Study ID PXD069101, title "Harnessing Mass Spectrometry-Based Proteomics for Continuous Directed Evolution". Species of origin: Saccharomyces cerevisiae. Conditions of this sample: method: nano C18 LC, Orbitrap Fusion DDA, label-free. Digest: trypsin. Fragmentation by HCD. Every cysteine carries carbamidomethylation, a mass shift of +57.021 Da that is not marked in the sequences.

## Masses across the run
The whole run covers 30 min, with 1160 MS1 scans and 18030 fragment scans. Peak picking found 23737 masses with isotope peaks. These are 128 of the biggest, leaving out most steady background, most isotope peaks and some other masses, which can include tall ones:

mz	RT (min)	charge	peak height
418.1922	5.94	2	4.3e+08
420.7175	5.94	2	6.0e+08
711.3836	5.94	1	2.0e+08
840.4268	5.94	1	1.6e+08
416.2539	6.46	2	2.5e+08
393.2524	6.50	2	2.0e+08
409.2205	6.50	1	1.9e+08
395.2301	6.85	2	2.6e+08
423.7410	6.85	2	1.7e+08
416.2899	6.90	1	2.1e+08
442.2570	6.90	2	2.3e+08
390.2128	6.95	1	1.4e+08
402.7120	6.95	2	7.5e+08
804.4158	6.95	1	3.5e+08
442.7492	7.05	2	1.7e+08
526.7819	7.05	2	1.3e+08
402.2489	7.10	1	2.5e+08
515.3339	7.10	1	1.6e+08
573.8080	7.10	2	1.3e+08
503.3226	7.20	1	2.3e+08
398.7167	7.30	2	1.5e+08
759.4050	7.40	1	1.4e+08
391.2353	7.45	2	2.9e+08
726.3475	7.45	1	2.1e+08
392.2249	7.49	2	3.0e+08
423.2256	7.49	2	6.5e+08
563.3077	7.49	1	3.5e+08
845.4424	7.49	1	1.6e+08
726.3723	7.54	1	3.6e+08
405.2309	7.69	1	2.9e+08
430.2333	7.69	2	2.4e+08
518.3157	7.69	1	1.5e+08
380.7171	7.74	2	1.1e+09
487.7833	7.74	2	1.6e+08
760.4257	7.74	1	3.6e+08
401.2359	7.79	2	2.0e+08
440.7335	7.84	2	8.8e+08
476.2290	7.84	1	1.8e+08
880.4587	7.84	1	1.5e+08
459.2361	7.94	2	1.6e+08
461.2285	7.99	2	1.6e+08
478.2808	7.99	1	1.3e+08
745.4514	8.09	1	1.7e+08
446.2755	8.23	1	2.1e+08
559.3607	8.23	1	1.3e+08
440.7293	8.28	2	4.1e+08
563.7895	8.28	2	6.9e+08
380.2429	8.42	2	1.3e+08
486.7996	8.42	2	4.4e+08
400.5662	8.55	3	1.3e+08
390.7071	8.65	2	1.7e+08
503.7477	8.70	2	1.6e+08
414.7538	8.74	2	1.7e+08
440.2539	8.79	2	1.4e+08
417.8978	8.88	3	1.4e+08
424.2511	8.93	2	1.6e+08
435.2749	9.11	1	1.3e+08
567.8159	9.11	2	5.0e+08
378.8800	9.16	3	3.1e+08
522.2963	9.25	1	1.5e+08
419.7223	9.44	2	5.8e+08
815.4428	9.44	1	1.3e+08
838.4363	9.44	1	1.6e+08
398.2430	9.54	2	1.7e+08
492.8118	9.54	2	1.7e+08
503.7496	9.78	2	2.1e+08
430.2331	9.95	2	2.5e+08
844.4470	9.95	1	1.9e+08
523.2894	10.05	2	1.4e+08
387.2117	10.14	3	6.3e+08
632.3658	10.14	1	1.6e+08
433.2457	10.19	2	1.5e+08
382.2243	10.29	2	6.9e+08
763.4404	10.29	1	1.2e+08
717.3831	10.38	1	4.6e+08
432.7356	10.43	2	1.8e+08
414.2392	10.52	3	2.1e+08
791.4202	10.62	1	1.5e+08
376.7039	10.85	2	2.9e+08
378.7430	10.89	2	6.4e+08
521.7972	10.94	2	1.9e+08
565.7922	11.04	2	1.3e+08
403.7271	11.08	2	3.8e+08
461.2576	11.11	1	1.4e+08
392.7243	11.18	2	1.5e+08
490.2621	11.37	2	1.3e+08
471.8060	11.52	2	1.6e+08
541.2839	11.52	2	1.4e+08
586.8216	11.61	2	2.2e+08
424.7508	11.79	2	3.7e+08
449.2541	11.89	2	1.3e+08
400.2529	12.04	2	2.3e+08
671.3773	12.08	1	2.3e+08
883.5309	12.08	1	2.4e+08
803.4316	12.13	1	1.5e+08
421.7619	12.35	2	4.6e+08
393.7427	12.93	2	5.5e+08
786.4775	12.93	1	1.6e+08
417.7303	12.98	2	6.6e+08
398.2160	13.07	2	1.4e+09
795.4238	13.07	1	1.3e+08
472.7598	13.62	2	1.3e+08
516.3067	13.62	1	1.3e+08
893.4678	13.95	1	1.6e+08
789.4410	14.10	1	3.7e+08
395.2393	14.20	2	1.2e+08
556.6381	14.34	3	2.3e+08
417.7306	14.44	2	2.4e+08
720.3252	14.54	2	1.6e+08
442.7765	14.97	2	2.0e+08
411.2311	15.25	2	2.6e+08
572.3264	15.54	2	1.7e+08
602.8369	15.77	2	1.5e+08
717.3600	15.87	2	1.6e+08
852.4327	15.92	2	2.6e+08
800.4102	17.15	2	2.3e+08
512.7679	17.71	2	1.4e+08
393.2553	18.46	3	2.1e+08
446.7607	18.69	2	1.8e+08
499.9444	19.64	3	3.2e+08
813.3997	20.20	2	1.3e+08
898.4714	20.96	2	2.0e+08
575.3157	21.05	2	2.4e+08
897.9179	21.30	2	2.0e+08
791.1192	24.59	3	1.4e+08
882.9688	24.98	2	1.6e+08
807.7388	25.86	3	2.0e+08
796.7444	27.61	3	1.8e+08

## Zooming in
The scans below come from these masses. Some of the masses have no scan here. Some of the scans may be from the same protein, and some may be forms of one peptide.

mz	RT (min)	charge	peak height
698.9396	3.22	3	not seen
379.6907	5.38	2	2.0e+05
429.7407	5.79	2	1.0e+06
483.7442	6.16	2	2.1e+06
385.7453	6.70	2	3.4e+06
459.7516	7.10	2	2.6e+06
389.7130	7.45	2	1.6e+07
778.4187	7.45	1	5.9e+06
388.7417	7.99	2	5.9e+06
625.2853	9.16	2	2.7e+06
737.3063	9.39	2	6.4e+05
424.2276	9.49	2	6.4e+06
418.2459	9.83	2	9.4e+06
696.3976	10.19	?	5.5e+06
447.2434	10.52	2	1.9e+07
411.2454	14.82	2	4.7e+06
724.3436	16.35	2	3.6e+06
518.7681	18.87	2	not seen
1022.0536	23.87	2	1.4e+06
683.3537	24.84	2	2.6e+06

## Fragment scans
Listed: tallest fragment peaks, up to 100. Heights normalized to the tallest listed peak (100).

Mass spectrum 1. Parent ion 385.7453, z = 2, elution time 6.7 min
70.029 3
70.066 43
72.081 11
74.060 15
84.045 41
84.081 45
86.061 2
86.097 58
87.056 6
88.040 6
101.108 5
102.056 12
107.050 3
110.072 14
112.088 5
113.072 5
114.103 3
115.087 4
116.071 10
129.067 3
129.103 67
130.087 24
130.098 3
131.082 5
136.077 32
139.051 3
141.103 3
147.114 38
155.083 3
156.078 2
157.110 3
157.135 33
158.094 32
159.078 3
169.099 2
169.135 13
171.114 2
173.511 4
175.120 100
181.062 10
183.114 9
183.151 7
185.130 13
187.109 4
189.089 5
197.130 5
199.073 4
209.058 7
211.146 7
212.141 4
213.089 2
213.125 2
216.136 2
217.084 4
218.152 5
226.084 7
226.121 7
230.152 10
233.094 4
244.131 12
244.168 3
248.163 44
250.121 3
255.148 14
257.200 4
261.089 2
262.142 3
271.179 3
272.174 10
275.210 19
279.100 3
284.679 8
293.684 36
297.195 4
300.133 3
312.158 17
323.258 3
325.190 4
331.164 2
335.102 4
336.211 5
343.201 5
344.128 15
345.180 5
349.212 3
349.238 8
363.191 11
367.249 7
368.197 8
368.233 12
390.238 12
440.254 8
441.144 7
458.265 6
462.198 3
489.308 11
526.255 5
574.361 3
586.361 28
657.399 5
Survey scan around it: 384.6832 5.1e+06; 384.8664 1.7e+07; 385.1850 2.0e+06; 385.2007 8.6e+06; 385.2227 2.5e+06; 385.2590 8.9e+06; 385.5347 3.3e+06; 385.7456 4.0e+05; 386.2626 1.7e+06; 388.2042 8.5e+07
First choice: LAPVDKK
Confidence: 0.99
Protein: Glutathione peroxidase-like peroxiredoxin HYR1 (HYR1, P40581)
Explained peaks: y1-H2O+ (129.10) | imm L/I (86.10) | imm K-NH3 (84.08) | imm P (70.07) | y1+ (147.11) | y5++ (293.68) | a2+ (157.14) | y5+ (586.36) | y1-NH3+ (130.09) | y2+ (275.21) | int(PVD) (312.16) | b2+ (185.13) | y3+ (390.24) | imm V (72.08) | y4+ (489.31) | y5-H2O++ (284.68) | int(PVDK) (440.25) | imm D (88.04) | int(VDK) (343.20) | y6+ (657.40) | imm K (101.11) | y2-H2O+ (257.20)

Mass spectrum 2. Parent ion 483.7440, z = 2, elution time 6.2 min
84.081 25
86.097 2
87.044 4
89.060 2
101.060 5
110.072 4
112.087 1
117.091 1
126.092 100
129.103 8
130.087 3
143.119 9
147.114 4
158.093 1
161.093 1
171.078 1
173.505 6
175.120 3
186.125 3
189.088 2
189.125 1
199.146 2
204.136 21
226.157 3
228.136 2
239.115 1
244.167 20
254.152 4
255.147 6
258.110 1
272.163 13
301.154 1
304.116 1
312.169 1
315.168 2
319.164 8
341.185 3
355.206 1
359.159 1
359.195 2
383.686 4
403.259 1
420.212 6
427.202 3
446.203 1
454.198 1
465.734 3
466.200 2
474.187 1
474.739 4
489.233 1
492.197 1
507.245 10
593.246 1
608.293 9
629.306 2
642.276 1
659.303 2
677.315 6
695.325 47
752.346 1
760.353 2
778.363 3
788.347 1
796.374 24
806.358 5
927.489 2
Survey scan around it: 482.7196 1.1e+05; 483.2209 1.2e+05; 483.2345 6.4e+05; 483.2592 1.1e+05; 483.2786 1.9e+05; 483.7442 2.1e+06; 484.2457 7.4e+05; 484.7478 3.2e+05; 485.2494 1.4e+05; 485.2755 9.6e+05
First choice: KTEESSTGK
Confidence: 0.90
Protein: Nucleoporin NSP1 (NSP1, P14907)
Explained peaks: imm K-NH3 (84.08) | y2+ (204.14) | y6+ (608.29) | y1-H2O+ (129.10) | y1+ (147.11) | parent-H2O++ (474.74) | b3-H2O+ (341.19) | y2-H2O+ (186.13) | y1-NH3+ (130.09) | b3+ (359.20)

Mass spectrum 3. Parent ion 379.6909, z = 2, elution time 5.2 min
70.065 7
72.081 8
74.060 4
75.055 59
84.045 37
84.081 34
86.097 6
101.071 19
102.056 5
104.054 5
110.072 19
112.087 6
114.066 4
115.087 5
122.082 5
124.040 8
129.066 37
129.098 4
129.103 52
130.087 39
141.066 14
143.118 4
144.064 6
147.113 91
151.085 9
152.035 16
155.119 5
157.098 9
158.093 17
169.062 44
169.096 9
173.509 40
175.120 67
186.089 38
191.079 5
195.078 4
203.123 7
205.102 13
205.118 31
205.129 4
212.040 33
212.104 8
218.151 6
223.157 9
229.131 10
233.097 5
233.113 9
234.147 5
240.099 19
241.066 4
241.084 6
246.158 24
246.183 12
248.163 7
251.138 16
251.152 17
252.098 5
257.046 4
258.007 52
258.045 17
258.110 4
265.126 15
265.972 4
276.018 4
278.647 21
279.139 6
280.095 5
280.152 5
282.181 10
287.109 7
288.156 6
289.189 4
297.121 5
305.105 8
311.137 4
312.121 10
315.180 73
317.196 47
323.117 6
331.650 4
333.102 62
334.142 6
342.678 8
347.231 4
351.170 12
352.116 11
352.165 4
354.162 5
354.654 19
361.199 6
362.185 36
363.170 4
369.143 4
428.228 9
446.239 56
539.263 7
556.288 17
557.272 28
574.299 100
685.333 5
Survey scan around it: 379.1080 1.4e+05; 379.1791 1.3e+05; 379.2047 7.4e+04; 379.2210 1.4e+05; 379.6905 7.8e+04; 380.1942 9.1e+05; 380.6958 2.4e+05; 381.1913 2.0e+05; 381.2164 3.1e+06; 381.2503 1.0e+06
First choice: (pyro)-QQAAETK
Confidence: 0.85
Protein: Ribosome assembly protein RRB1 (RRB1, Q04225)
Explained peaks: y1+ (147.11) | y1-H2O+ (129.10) | y1-NH3+ (130.09) | a1+ (84.05) | imm K-NH3 (84.08) | b2+ (240.10) | imm Q (101.07) | y5-H2O++ (251.14) | a2+ (212.10) | y2+ (248.16) | imm E (102.06) | imm T (74.06) | b3+ (311.14)

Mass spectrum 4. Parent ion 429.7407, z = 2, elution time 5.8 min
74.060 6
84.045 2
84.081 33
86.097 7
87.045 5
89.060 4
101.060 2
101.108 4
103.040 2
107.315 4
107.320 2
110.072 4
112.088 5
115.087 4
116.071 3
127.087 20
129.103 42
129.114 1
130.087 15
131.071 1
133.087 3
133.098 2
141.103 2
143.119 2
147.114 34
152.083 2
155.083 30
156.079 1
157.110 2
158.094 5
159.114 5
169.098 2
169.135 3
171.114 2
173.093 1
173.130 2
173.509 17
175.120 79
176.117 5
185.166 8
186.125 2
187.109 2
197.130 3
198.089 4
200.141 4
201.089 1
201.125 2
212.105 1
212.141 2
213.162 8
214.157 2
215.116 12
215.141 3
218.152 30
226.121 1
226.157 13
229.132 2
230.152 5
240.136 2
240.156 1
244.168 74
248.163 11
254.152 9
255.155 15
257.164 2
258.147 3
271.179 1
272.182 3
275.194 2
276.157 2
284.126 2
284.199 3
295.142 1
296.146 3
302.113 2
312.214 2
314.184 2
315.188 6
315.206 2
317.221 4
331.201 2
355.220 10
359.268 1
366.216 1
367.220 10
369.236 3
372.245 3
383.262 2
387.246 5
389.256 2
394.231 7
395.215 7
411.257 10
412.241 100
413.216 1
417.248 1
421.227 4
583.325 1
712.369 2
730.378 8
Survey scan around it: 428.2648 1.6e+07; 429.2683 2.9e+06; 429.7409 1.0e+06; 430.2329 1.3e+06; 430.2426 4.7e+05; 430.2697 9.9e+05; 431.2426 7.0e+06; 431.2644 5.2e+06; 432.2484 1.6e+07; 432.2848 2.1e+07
First choice: KGGPATAEK
Confidence: 0.90
Protein: 26S proteasome regulatory subunit 4 homolog (RPT2, P40327)
Explained peaks: y1-H2O+ (129.10) | y1+ (147.11) | imm K-NH3 (84.08) | y1-NH3+ (130.09) | y8+ (730.38) | imm T (74.06) | a1+ (101.11) | parent-NH3++ (421.23) | y2-H2O+ (258.15) | imm E-H2O (84.05) | b2+ (186.13) | b8+ (712.37) | y2+ (276.16) | b2-NH3+ (169.10) | b3-NH3+ (226.12) | b7+ (583.33)

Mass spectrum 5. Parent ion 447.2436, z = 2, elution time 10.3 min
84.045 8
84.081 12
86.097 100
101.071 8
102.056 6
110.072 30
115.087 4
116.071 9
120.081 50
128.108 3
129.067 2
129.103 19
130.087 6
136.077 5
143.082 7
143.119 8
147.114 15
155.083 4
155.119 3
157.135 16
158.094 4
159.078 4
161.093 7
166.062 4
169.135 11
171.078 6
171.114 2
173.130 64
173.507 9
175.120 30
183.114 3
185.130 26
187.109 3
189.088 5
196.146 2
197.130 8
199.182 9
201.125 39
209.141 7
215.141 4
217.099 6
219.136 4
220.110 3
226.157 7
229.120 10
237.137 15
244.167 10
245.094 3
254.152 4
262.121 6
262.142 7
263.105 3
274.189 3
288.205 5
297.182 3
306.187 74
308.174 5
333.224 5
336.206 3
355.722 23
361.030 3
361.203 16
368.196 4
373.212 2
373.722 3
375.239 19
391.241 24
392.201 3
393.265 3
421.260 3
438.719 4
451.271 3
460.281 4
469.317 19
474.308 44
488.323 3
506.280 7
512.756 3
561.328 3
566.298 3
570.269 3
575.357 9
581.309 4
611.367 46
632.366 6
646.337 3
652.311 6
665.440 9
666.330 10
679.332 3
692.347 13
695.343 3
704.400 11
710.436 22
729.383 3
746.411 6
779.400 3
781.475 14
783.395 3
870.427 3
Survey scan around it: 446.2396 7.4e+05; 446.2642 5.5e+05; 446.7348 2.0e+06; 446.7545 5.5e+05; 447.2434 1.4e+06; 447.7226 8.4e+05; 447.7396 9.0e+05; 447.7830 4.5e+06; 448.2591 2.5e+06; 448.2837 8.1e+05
First choice: FNATVVDK
Confidence: 0.90
Protein: Cysteine--tRNA ligase (YNL247W, P53852)
Explained peaks: imm F (120.08) | y1-H2O+ (129.10) | y1+ (147.11) | imm K-NH3 (84.08) | y2+ (262.14) | y6+ (632.37) | y7+ (746.41) | b2+ (262.12) | y1-NH3+ (130.09) | y6-NH3++ (308.17) | y4+ (460.28) | y5+ (561.33) | b2-NH3+ (245.09) | y7-NH3+ (729.38)

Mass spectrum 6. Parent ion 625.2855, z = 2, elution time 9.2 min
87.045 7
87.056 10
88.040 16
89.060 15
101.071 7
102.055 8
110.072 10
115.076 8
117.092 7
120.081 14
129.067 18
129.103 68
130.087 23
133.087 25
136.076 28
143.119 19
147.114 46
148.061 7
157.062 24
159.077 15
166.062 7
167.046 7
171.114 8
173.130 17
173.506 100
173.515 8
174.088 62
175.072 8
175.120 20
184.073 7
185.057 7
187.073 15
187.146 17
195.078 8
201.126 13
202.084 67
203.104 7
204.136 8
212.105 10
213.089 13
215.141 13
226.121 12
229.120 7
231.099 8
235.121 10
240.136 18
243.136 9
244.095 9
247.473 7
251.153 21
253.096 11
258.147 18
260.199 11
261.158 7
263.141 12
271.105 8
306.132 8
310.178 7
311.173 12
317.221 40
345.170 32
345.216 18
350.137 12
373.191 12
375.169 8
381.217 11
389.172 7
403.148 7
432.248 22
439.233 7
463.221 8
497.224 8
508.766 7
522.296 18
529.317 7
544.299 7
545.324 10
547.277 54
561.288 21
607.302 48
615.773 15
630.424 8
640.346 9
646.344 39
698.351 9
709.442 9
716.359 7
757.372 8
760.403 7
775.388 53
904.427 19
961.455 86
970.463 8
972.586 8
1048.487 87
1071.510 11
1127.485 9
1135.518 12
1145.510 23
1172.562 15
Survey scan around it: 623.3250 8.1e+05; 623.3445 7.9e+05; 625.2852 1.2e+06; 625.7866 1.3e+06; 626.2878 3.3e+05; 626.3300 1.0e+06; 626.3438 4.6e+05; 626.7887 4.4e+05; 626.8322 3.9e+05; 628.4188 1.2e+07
First choice: NSSGEEVDDGLK
Confidence: 0.99
Protein: Protein HGH1 (HGH1, P48362)
Explained peaks: y10+ (1048.49) | y9+ (961.46) | y1-H2O+ (129.10) | b2+ (202.08) | a2+ (174.09) | y5+ (547.28) | y7+ (775.39) | y1+ (147.11) | y3+ (317.22) | y6+ (646.34) | y1-NH3+ (130.09) | y4+ (432.25) | y8+ (904.43) | imm D (88.04) | y11+ (1135.52) | y2+ (260.20) | a1+ (87.06) | y7-H2O+ (757.37) | imm E (102.06) | b3-H2O+ (271.11) | b2-H2O+ (184.07) | b2-NH3+ (185.06) | int(SGEE) (403.15)

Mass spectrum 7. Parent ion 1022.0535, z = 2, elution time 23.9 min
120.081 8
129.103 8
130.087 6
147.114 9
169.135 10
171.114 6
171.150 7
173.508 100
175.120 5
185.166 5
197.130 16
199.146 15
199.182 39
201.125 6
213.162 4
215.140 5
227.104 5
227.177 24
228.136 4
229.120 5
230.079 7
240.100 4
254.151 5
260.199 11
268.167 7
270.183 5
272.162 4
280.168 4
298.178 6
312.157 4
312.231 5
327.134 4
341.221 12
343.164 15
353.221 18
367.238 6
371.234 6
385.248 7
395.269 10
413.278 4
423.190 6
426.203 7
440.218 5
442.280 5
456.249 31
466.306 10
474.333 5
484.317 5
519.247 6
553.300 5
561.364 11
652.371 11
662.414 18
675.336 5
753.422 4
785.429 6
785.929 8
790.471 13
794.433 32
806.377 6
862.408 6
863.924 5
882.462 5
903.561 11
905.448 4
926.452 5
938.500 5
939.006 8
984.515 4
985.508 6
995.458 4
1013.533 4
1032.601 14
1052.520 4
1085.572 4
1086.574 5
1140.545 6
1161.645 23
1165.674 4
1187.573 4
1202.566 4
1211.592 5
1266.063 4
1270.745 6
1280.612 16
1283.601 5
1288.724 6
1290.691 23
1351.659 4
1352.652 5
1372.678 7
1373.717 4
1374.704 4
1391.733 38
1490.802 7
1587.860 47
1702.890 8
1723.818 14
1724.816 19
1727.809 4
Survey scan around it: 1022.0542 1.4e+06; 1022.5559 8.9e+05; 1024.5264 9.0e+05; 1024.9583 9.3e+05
First choice: LLNDPVTEEELQTSTILK
Confidence: 0.99
Protein: Heme-binding protein HMX1 (HMX1, P32339)
Explained peaks: y14+ (1587.86) | a2+ (199.18) | y12+ (1391.73) | y14++ (794.43) | b4+ (456.25) | b2+ (227.18) | y11+ (1290.69) | y10+ (1161.65) | y6+ (662.41) | int(PV) (197.13) | int(LND) (343.16) | y9+ (1032.60) | y7+ (790.47) | b3+ (341.22) | y2+ (260.20) | b6+ (652.37) | y5+ (561.36) | y8+ (903.56) | int(PV-CO) (169.14) | y1+ (147.11) | y1-H2O+ (129.10) | y14-H2O++ 13C (785.93) | y15+ (1702.89) | int(ND) (230.08) | int(NDPV) (426.20) | y13+ (1490.80) | y14-H2O++ (785.43) | y1-NH3+ (130.09) | int(VT) (201.13) | int(PVT) (298.18) | b10+ (1140.55) | y4+ (474.33) | b5+ (553.30) | b8+ (882.46) | int(LNDP) (440.22) | int(TI) (215.14) | b7+ (753.42) | int(NDP) (327.13) | int(PVT-H2O) (280.17) | y12-NH3+ (1374.70) | y12-H2O+ (1373.72) | parent-NH3++ (1013.53) | int(LN) (228.14) | int(DPV) (312.16)

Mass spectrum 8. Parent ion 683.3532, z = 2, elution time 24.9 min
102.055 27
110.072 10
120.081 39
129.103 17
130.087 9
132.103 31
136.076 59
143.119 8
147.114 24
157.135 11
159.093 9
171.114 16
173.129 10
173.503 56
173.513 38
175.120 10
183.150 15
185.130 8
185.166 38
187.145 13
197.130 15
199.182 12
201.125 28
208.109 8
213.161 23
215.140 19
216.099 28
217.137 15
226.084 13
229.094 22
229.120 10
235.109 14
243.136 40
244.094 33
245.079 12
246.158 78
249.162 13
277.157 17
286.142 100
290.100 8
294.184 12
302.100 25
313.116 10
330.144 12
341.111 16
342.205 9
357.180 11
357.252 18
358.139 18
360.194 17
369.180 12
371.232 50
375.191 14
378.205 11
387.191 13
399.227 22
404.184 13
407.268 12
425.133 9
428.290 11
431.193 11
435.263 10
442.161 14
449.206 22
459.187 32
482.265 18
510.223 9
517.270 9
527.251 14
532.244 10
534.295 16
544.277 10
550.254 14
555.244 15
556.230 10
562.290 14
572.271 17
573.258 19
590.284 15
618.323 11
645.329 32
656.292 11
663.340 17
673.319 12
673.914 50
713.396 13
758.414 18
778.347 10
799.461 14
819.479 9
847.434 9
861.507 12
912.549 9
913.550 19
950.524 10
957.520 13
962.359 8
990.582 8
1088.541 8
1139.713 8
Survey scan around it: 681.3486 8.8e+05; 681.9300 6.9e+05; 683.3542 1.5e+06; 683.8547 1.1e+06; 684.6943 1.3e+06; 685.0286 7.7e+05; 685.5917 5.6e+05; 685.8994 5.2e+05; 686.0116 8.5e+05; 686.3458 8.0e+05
First choice: LGDIYTLTNNEL
Confidence: 0.99
Protein: 4-nitrophenylphosphatase (PHO13, P19881)
Explained peaks: b3+ (286.14) | imm Y (136.08) | a4+ (371.23) | y2-H2O+ (243.14) | b6-H2O+ (645.33) | int(TNNE) (459.19) | y1+ (132.10) | imm E (102.06) | b4+ (399.23) | int(GDIY) (449.21) | y5-NH3+ (573.26) | b7-H2O+ (758.41) | int(NNE) (358.14) | b6+ (663.34) | y5-H2O+ (572.27) | int(IYT-H2O) (360.19) | b2+ (171.11) | a5+ (534.30) | y5+ (590.28) | b5+ (562.29) | y3+ (375.19) | int(TNN) (330.14) | y3-H2O+ (357.18) | int(IYT) (378.21) | b5-H2O+ (544.28) | a2+ (143.12) | b10-NH3+ (1088.54)

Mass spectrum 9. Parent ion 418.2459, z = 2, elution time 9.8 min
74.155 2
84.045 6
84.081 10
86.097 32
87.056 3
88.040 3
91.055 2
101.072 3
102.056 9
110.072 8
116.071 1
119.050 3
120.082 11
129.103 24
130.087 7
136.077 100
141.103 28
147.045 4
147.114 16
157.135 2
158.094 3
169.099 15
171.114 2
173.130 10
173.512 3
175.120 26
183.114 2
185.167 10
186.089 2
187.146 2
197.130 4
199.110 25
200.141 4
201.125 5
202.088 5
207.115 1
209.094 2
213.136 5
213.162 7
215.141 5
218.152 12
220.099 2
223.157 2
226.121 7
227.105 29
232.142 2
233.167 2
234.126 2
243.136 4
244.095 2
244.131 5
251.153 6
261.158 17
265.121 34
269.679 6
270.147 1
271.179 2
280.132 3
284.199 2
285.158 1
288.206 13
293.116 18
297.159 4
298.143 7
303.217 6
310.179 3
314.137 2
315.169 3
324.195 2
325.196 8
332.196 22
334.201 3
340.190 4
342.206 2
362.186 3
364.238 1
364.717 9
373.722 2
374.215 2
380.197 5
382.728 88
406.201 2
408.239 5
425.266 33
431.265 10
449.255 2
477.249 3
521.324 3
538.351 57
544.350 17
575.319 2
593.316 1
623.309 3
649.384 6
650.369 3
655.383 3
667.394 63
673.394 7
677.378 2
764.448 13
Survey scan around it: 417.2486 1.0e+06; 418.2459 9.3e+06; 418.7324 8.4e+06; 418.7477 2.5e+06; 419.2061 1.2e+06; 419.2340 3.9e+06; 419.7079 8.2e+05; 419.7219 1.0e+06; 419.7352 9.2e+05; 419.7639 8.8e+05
First choice: APELHLR
Confidence: 0.99
Protein: Adenylyl-sulfate kinase (MET14, Q02196)
Explained peaks: y6++ (382.73) | y5+ (667.39) | y4+ (538.35) | y3+ (425.27) | imm L/I (86.10) | int(PE) (227.11) | a2+ (141.10) | y1+ (175.12) | int(PE-CO) (199.11) | b2+ (169.10) | y2+ (288.21) | y6+ (764.45) | imm E (102.06) | y5-H2O++ (325.20) | imm H (110.07) | b3+ (298.14) | int(LH) (251.15) | y5-H2O+ (649.38) | y4++ (269.68) | imm E-H2O (84.05) | int(ELH) (380.20) | y3-NH3+ (408.24) | int(EL-CO) (215.14) | int(PEL) (340.19) | int(EL) (243.14) | y5-NH3+ (650.37) | y5++ (334.20) | b3-H2O+ (280.13) | y4-NH3+ (521.32) | int(ELH-H2O) (362.19) | int(PELH) (477.25) | y1-NH3+ (158.09) | y6-H2O++ (373.72) | int(PE-H2O) (209.09) | int(LH-CO) (223.16) | y6-NH3++ (374.22) | y2-NH3+ (271.18) | int(LHL) (364.24) | a3+ (270.15)
Looks chimeric with: YELVANK (2+, m/z 418.73): y1+ (147.11) | y2+ (261.16) | b2+ (293.12) | y3+ (332.20) | b3+ (406.20) | y4+ (431.27) | y5+ (544.35) | y6+ (673.39)

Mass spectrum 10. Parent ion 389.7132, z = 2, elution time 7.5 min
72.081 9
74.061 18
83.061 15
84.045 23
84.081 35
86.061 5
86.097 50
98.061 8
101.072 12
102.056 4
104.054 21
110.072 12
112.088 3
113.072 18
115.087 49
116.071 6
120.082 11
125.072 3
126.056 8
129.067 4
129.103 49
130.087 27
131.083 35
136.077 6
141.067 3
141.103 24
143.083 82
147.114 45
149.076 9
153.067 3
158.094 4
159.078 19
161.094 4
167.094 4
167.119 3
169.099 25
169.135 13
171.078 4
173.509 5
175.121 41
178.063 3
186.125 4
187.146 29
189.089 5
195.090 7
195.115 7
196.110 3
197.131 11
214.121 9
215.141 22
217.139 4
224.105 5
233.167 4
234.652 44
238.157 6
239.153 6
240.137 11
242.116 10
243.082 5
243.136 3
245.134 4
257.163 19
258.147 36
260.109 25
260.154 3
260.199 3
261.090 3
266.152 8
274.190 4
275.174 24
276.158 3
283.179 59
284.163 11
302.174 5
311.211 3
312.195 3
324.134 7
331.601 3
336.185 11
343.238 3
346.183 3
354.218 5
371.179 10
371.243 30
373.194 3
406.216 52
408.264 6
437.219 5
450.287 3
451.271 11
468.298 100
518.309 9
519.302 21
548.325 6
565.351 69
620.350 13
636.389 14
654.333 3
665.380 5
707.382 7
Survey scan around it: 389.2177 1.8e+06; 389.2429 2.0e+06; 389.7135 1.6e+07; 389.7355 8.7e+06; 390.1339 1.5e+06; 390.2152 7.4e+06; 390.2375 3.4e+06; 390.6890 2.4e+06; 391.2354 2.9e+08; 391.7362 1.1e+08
First choice: ASTIMQK
Confidence: 0.99
Protein: Thioredoxin reductase 1 (TRR1, P29509)
Explained peaks: y3+ (406.22) | imm L/I (86.10) | y1-H2O+ (129.10) | y1+ (147.11) | y2-NH3+ (258.15) | imm K-NH3 (84.08) | a2+ (131.08) | y1-NH3+ (130.09) | y2+ (275.17) | imm Q-NH3 (84.05) | imm M (104.05) | y4+ (519.30) | y2-H2O+ (257.16) | b2+ (159.08) | imm T (74.06) | y5+ (620.35) | imm Q (101.07) | int(STI-H2O) (284.16) | b3-H2O+ (242.12) | y6+ (707.38) | int(STI) (302.17) | int(IMQ) (373.19) | int(TIM) (346.18) | b2-H2O+ (141.07) | y4++ (260.15)

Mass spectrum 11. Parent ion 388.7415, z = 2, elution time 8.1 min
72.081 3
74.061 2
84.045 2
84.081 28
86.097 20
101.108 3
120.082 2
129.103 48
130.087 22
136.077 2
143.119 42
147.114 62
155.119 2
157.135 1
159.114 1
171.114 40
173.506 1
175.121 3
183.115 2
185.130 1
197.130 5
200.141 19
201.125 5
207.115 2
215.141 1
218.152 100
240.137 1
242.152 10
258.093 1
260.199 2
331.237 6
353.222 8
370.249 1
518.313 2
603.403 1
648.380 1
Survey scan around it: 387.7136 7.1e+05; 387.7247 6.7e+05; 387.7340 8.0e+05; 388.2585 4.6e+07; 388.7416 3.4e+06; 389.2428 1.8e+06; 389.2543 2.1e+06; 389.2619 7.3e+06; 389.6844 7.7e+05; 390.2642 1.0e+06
First choice: KGSMLLK
Confidence: 0.95
Protein: 3-hydroxyanthranilate 3,4-dioxygenase (BNA1, P47096)
Explained peaks: y1+ (147.11) | y1-H2O+ (129.10) | imm K-NH3 (84.08) | y1-NH3+ (130.09) | imm L/I (86.10) | a1+ (101.11) | y2+ (260.20) | y6+ (648.38)

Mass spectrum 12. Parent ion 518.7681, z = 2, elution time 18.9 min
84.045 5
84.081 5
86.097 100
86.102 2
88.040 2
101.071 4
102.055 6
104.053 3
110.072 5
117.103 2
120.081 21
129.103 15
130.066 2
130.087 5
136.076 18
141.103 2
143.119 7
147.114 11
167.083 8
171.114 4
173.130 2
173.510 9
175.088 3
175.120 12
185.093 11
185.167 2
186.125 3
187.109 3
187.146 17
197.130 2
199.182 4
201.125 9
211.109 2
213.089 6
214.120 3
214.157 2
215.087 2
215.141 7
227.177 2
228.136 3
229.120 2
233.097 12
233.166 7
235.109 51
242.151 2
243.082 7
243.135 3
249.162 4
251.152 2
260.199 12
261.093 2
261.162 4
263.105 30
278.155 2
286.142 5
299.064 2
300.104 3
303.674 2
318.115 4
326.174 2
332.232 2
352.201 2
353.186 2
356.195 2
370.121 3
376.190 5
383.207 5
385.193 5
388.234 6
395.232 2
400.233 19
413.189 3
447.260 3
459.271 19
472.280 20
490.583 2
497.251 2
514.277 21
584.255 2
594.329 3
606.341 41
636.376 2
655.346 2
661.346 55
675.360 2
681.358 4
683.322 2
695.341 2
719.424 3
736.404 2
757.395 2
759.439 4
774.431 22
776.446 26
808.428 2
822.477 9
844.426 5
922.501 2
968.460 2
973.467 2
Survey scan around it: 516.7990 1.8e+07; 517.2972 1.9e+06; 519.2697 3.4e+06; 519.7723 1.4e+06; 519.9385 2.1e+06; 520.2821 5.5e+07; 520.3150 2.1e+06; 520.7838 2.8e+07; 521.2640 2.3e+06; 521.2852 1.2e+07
First choice: DFIFNPQR
Confidence: 0.98
Protein: Zinc-regulated transporter 1 (ZRT1, P32804)
Explained peaks: imm L/I (86.10) | y5+ (661.35) | a2+ (235.11) | b2+ (263.11) | y6+ (774.43) | imm F (120.08) | y4+ (514.28) | y3+ (400.23) | y1+ (175.12) | int(FI-CO) (233.17) | b3+ (376.19) | y3-NH3+ (383.21) | imm Q-NH3 (84.05) | int(FI) (261.16) | imm Q (101.07) | y4-NH3+ (497.25) | a1+ (88.04)

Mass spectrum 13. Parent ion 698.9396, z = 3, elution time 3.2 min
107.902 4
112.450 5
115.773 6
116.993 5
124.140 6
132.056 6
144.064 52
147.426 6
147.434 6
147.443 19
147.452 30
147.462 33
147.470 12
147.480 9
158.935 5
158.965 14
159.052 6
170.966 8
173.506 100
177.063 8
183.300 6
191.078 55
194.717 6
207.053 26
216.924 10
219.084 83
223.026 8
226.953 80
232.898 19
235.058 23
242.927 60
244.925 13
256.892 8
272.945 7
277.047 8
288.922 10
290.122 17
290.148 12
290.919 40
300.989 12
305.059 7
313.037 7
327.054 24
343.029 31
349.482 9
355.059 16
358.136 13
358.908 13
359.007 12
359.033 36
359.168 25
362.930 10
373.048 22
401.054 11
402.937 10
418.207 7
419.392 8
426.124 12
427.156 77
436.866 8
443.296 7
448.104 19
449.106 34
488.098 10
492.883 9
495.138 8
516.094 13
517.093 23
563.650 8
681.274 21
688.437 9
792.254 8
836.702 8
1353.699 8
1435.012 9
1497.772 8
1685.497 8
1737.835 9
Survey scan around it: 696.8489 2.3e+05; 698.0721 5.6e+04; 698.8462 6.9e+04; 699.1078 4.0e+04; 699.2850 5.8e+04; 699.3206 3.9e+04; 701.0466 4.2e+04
First choice: unknown

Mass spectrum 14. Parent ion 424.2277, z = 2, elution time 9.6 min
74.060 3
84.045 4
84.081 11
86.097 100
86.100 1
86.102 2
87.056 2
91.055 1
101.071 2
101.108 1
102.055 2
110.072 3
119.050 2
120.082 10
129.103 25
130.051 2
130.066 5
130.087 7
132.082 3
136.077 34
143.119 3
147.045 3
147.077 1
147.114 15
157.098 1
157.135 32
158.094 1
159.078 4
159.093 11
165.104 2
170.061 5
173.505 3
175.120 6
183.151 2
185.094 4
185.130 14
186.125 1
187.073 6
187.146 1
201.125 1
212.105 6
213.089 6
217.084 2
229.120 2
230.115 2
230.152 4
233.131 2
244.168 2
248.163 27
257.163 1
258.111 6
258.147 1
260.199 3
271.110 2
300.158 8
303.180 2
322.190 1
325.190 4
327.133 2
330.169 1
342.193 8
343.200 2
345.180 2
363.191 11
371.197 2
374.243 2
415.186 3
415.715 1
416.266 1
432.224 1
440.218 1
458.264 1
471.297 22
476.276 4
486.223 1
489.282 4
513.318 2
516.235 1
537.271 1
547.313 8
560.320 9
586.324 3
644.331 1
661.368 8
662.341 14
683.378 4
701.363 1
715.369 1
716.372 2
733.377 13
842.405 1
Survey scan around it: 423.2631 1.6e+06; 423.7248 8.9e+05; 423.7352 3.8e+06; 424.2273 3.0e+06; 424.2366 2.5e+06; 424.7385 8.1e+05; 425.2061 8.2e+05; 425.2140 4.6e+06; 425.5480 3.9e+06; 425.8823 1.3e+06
First choice: WTATNVR
Confidence: 0.90
Protein: Alanine--tRNA ligase, mitochondrial (ALA1, P40825)
Explained peaks: imm W (159.09) | y5+ (560.32) | y6+ (661.37) | y1+ (175.12) | y4+ (489.28) | imm T (74.06) | imm N (87.06) | y3-NH3+ (371.20) | y6-NH3+ (644.33) | y1-NH3+ (158.09) | parent-NH3++ (415.72) | y2-NH3+ (257.16)

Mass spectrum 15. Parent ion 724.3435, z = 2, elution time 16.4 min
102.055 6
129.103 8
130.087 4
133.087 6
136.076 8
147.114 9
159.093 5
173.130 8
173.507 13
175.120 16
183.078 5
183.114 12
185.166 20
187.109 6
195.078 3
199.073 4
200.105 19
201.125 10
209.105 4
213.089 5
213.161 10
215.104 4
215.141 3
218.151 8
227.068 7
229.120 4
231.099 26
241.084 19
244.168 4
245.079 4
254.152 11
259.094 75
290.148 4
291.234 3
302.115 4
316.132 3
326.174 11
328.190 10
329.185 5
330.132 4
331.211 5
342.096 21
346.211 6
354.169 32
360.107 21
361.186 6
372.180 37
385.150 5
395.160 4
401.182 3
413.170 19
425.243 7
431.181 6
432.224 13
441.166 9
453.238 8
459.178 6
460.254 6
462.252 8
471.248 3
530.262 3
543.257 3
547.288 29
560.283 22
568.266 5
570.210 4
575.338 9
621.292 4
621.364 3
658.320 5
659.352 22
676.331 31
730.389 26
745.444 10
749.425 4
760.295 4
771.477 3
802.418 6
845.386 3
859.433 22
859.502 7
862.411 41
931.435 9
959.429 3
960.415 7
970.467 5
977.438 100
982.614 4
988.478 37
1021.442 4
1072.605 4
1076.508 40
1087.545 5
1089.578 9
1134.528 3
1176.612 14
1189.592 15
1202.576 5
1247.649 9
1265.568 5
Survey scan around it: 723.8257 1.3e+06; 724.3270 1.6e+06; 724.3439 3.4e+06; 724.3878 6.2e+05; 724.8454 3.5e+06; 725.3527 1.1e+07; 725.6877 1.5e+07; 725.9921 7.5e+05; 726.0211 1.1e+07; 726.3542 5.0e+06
First choice: EELVDWESNQAK
Confidence: 0.99
Protein: Nucleoside diphosphate kinase (YNK1, P36010)
Explained peaks: y8+ (977.44) | b2+ (259.09) | y7+ (862.41) | y9+ (1076.51) | b3+ (372.18) | b3-H2O+ (354.17) | y6+ (676.33) | y5+ (547.29) | a2+ (231.10) | int(LV-CO) (185.17) | b2-H2O+ (241.08) | int(QA) (200.11) | y10+ (1189.59) | int(LV) (213.16) | int(LVD) (328.19) | y2-NH3+ (201.13) | y1+ (147.11) | y2+ (218.15) | y1-H2O+ (129.10) | b4-H2O+ (453.24) | y8-NH3+ (960.42) | y4+ (460.25) | a1+ (102.06) | y3+ (346.21) | int(VD-CO) (187.11) | b5-H2O+ (568.27) | imm W (159.09) | y3-NH3+ (329.19) | y6-H2O+ (658.32) | int(VD) (215.10) | y1-NH3+ (130.09) | int(DW) (302.12) | y5-NH3+ (530.26) | b4+ (471.25) | y8-H2O+ (959.43) | y7-NH3+ (845.39) | int(VDW) (401.18) | int(WE) (316.13)

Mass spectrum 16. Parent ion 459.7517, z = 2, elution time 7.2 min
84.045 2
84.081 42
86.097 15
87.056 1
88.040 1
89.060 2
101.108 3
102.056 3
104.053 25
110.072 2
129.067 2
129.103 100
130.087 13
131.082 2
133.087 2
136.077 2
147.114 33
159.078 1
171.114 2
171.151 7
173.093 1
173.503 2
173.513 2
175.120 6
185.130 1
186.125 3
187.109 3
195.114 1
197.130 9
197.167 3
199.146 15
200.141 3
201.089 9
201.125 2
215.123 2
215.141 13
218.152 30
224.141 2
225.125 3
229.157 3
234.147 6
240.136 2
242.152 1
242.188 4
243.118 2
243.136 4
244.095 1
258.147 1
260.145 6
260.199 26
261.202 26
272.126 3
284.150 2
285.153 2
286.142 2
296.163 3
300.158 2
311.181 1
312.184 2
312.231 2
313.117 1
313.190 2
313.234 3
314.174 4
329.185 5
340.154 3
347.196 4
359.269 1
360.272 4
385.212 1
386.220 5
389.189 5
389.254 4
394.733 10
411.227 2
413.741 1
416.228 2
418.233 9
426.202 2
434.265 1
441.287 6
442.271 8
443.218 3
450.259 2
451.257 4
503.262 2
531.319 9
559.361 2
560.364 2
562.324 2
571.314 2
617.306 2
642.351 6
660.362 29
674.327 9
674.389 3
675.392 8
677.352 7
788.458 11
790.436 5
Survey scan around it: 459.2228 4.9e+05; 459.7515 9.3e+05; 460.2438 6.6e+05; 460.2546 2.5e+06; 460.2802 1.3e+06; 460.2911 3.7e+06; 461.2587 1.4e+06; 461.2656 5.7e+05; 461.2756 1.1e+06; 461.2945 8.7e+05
First choice: QLNSESIK
Confidence: 0.98
Protein: Protein PDC2 (PDC2, P32896)
Explained peaks: y1-H2O+ (129.10) | imm K-NH3 (84.08) | y1+ (147.11) | y2+ (260.20) | imm L/I (86.10) | y1-NH3+ (130.09) | y6+ (677.35) | y7+ (790.44) | y2-H2O+ (242.19) | imm E (102.06) | b2-NH3+ (225.13) | imm K (101.11) | imm E-H2O (84.05) | b4-NH3+ (426.20) | b2-H2O+ (224.14) | b2+ (242.15) | imm N (87.06)

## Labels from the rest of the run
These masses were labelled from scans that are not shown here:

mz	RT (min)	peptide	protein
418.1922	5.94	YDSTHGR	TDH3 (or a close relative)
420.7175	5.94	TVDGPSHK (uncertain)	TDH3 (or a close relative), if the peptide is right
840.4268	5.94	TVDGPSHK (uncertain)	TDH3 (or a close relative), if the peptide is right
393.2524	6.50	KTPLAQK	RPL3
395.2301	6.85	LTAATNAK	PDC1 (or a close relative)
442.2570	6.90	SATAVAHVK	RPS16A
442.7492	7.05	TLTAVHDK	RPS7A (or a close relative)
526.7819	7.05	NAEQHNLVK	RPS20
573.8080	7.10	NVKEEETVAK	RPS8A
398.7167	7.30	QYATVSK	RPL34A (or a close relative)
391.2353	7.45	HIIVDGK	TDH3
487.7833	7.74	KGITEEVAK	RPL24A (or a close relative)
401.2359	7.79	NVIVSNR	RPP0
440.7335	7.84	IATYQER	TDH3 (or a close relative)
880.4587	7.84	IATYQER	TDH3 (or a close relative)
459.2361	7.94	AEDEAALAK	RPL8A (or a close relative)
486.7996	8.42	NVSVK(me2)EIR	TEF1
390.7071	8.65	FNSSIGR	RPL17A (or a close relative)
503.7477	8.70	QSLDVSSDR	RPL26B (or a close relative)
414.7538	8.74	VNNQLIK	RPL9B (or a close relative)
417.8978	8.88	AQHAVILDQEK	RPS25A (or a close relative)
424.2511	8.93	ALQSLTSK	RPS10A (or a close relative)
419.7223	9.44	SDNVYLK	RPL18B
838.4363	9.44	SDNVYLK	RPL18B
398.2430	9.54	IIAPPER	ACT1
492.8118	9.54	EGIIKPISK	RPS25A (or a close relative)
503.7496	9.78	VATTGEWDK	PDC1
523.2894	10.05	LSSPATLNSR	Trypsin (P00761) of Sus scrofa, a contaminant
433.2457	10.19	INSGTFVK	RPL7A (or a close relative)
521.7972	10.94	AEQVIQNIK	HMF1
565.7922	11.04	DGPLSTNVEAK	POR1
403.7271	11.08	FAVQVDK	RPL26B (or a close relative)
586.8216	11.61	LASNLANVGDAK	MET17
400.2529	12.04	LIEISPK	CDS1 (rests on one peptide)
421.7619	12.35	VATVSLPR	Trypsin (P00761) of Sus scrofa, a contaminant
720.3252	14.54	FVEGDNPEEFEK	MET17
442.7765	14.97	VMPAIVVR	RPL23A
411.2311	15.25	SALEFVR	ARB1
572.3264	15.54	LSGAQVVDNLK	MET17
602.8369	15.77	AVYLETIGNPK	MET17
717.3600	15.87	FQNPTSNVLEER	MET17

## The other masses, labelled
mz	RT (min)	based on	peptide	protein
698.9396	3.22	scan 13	not assigned	-
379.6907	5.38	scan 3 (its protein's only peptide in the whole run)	(pyro)-QQAAETK	RRB1 (rests on one peptide)
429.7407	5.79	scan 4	KGGPATAEK	RPT2
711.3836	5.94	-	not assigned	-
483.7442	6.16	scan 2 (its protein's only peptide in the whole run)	KTEESSTGK	NSP1 (rests on one peptide)
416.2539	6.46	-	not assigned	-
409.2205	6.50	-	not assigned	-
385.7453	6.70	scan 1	LAPVDKK	HYR1
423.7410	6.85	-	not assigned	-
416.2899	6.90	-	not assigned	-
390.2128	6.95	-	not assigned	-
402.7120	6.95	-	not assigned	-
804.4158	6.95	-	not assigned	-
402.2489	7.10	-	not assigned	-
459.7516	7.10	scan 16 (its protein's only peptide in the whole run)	QLNSESIK	PDC2 (rests on one peptide)
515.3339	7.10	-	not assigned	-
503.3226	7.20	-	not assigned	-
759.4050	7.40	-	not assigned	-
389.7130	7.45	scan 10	ASTIMQK	TRR1
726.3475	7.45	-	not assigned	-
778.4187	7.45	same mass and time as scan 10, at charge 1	ASTIMQK	TRR1
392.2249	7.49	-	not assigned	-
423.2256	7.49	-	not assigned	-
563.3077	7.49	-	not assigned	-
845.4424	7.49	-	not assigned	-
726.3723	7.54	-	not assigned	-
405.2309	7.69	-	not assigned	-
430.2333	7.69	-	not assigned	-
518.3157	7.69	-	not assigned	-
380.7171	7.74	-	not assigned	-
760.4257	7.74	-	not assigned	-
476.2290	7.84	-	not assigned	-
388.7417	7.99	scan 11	KGSMLLK	BNA1
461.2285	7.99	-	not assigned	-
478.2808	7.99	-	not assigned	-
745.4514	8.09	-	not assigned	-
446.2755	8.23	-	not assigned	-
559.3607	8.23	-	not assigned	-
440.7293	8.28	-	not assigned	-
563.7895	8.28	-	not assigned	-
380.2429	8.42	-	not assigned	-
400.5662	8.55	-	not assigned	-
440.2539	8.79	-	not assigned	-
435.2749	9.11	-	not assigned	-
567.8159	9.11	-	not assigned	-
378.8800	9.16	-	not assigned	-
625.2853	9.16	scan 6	NSSGEEVDDGLK	HGH1
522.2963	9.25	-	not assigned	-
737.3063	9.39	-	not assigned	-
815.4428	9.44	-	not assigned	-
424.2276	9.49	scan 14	WTATNVR	ALA1
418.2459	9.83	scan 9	APELHLR	MET14
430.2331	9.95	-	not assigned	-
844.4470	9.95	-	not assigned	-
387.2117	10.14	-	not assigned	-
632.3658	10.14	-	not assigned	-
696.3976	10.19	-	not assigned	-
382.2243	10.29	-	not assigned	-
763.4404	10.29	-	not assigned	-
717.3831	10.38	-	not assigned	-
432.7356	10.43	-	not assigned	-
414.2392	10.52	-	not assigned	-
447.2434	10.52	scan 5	FNATVVDK	YNL247W
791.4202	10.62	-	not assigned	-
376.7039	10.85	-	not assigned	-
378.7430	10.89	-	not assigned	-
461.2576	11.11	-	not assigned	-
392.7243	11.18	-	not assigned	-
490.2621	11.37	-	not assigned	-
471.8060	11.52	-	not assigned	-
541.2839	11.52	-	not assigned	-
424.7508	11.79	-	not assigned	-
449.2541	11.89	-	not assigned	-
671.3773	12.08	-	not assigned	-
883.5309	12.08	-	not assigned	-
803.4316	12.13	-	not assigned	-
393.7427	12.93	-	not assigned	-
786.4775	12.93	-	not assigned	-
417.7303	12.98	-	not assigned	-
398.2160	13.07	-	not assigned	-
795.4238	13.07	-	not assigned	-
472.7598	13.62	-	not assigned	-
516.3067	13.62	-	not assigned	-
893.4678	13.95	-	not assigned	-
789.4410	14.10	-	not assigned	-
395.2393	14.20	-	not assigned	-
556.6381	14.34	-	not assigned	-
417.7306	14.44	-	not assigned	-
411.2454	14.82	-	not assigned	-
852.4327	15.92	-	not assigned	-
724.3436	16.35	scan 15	EELVDWESNQAK	YNK1
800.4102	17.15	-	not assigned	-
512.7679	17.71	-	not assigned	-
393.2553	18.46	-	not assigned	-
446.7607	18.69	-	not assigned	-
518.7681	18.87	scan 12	DFIFNPQR	ZRT1
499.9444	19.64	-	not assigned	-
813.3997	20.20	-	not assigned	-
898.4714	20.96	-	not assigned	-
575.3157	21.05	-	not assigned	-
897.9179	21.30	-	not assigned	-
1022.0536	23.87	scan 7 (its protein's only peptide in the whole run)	LLNDPVTEEELQTSTILK	HMX1 (rests on one peptide)
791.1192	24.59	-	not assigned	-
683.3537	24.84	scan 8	LGDIYTLTNNEL	PHO13
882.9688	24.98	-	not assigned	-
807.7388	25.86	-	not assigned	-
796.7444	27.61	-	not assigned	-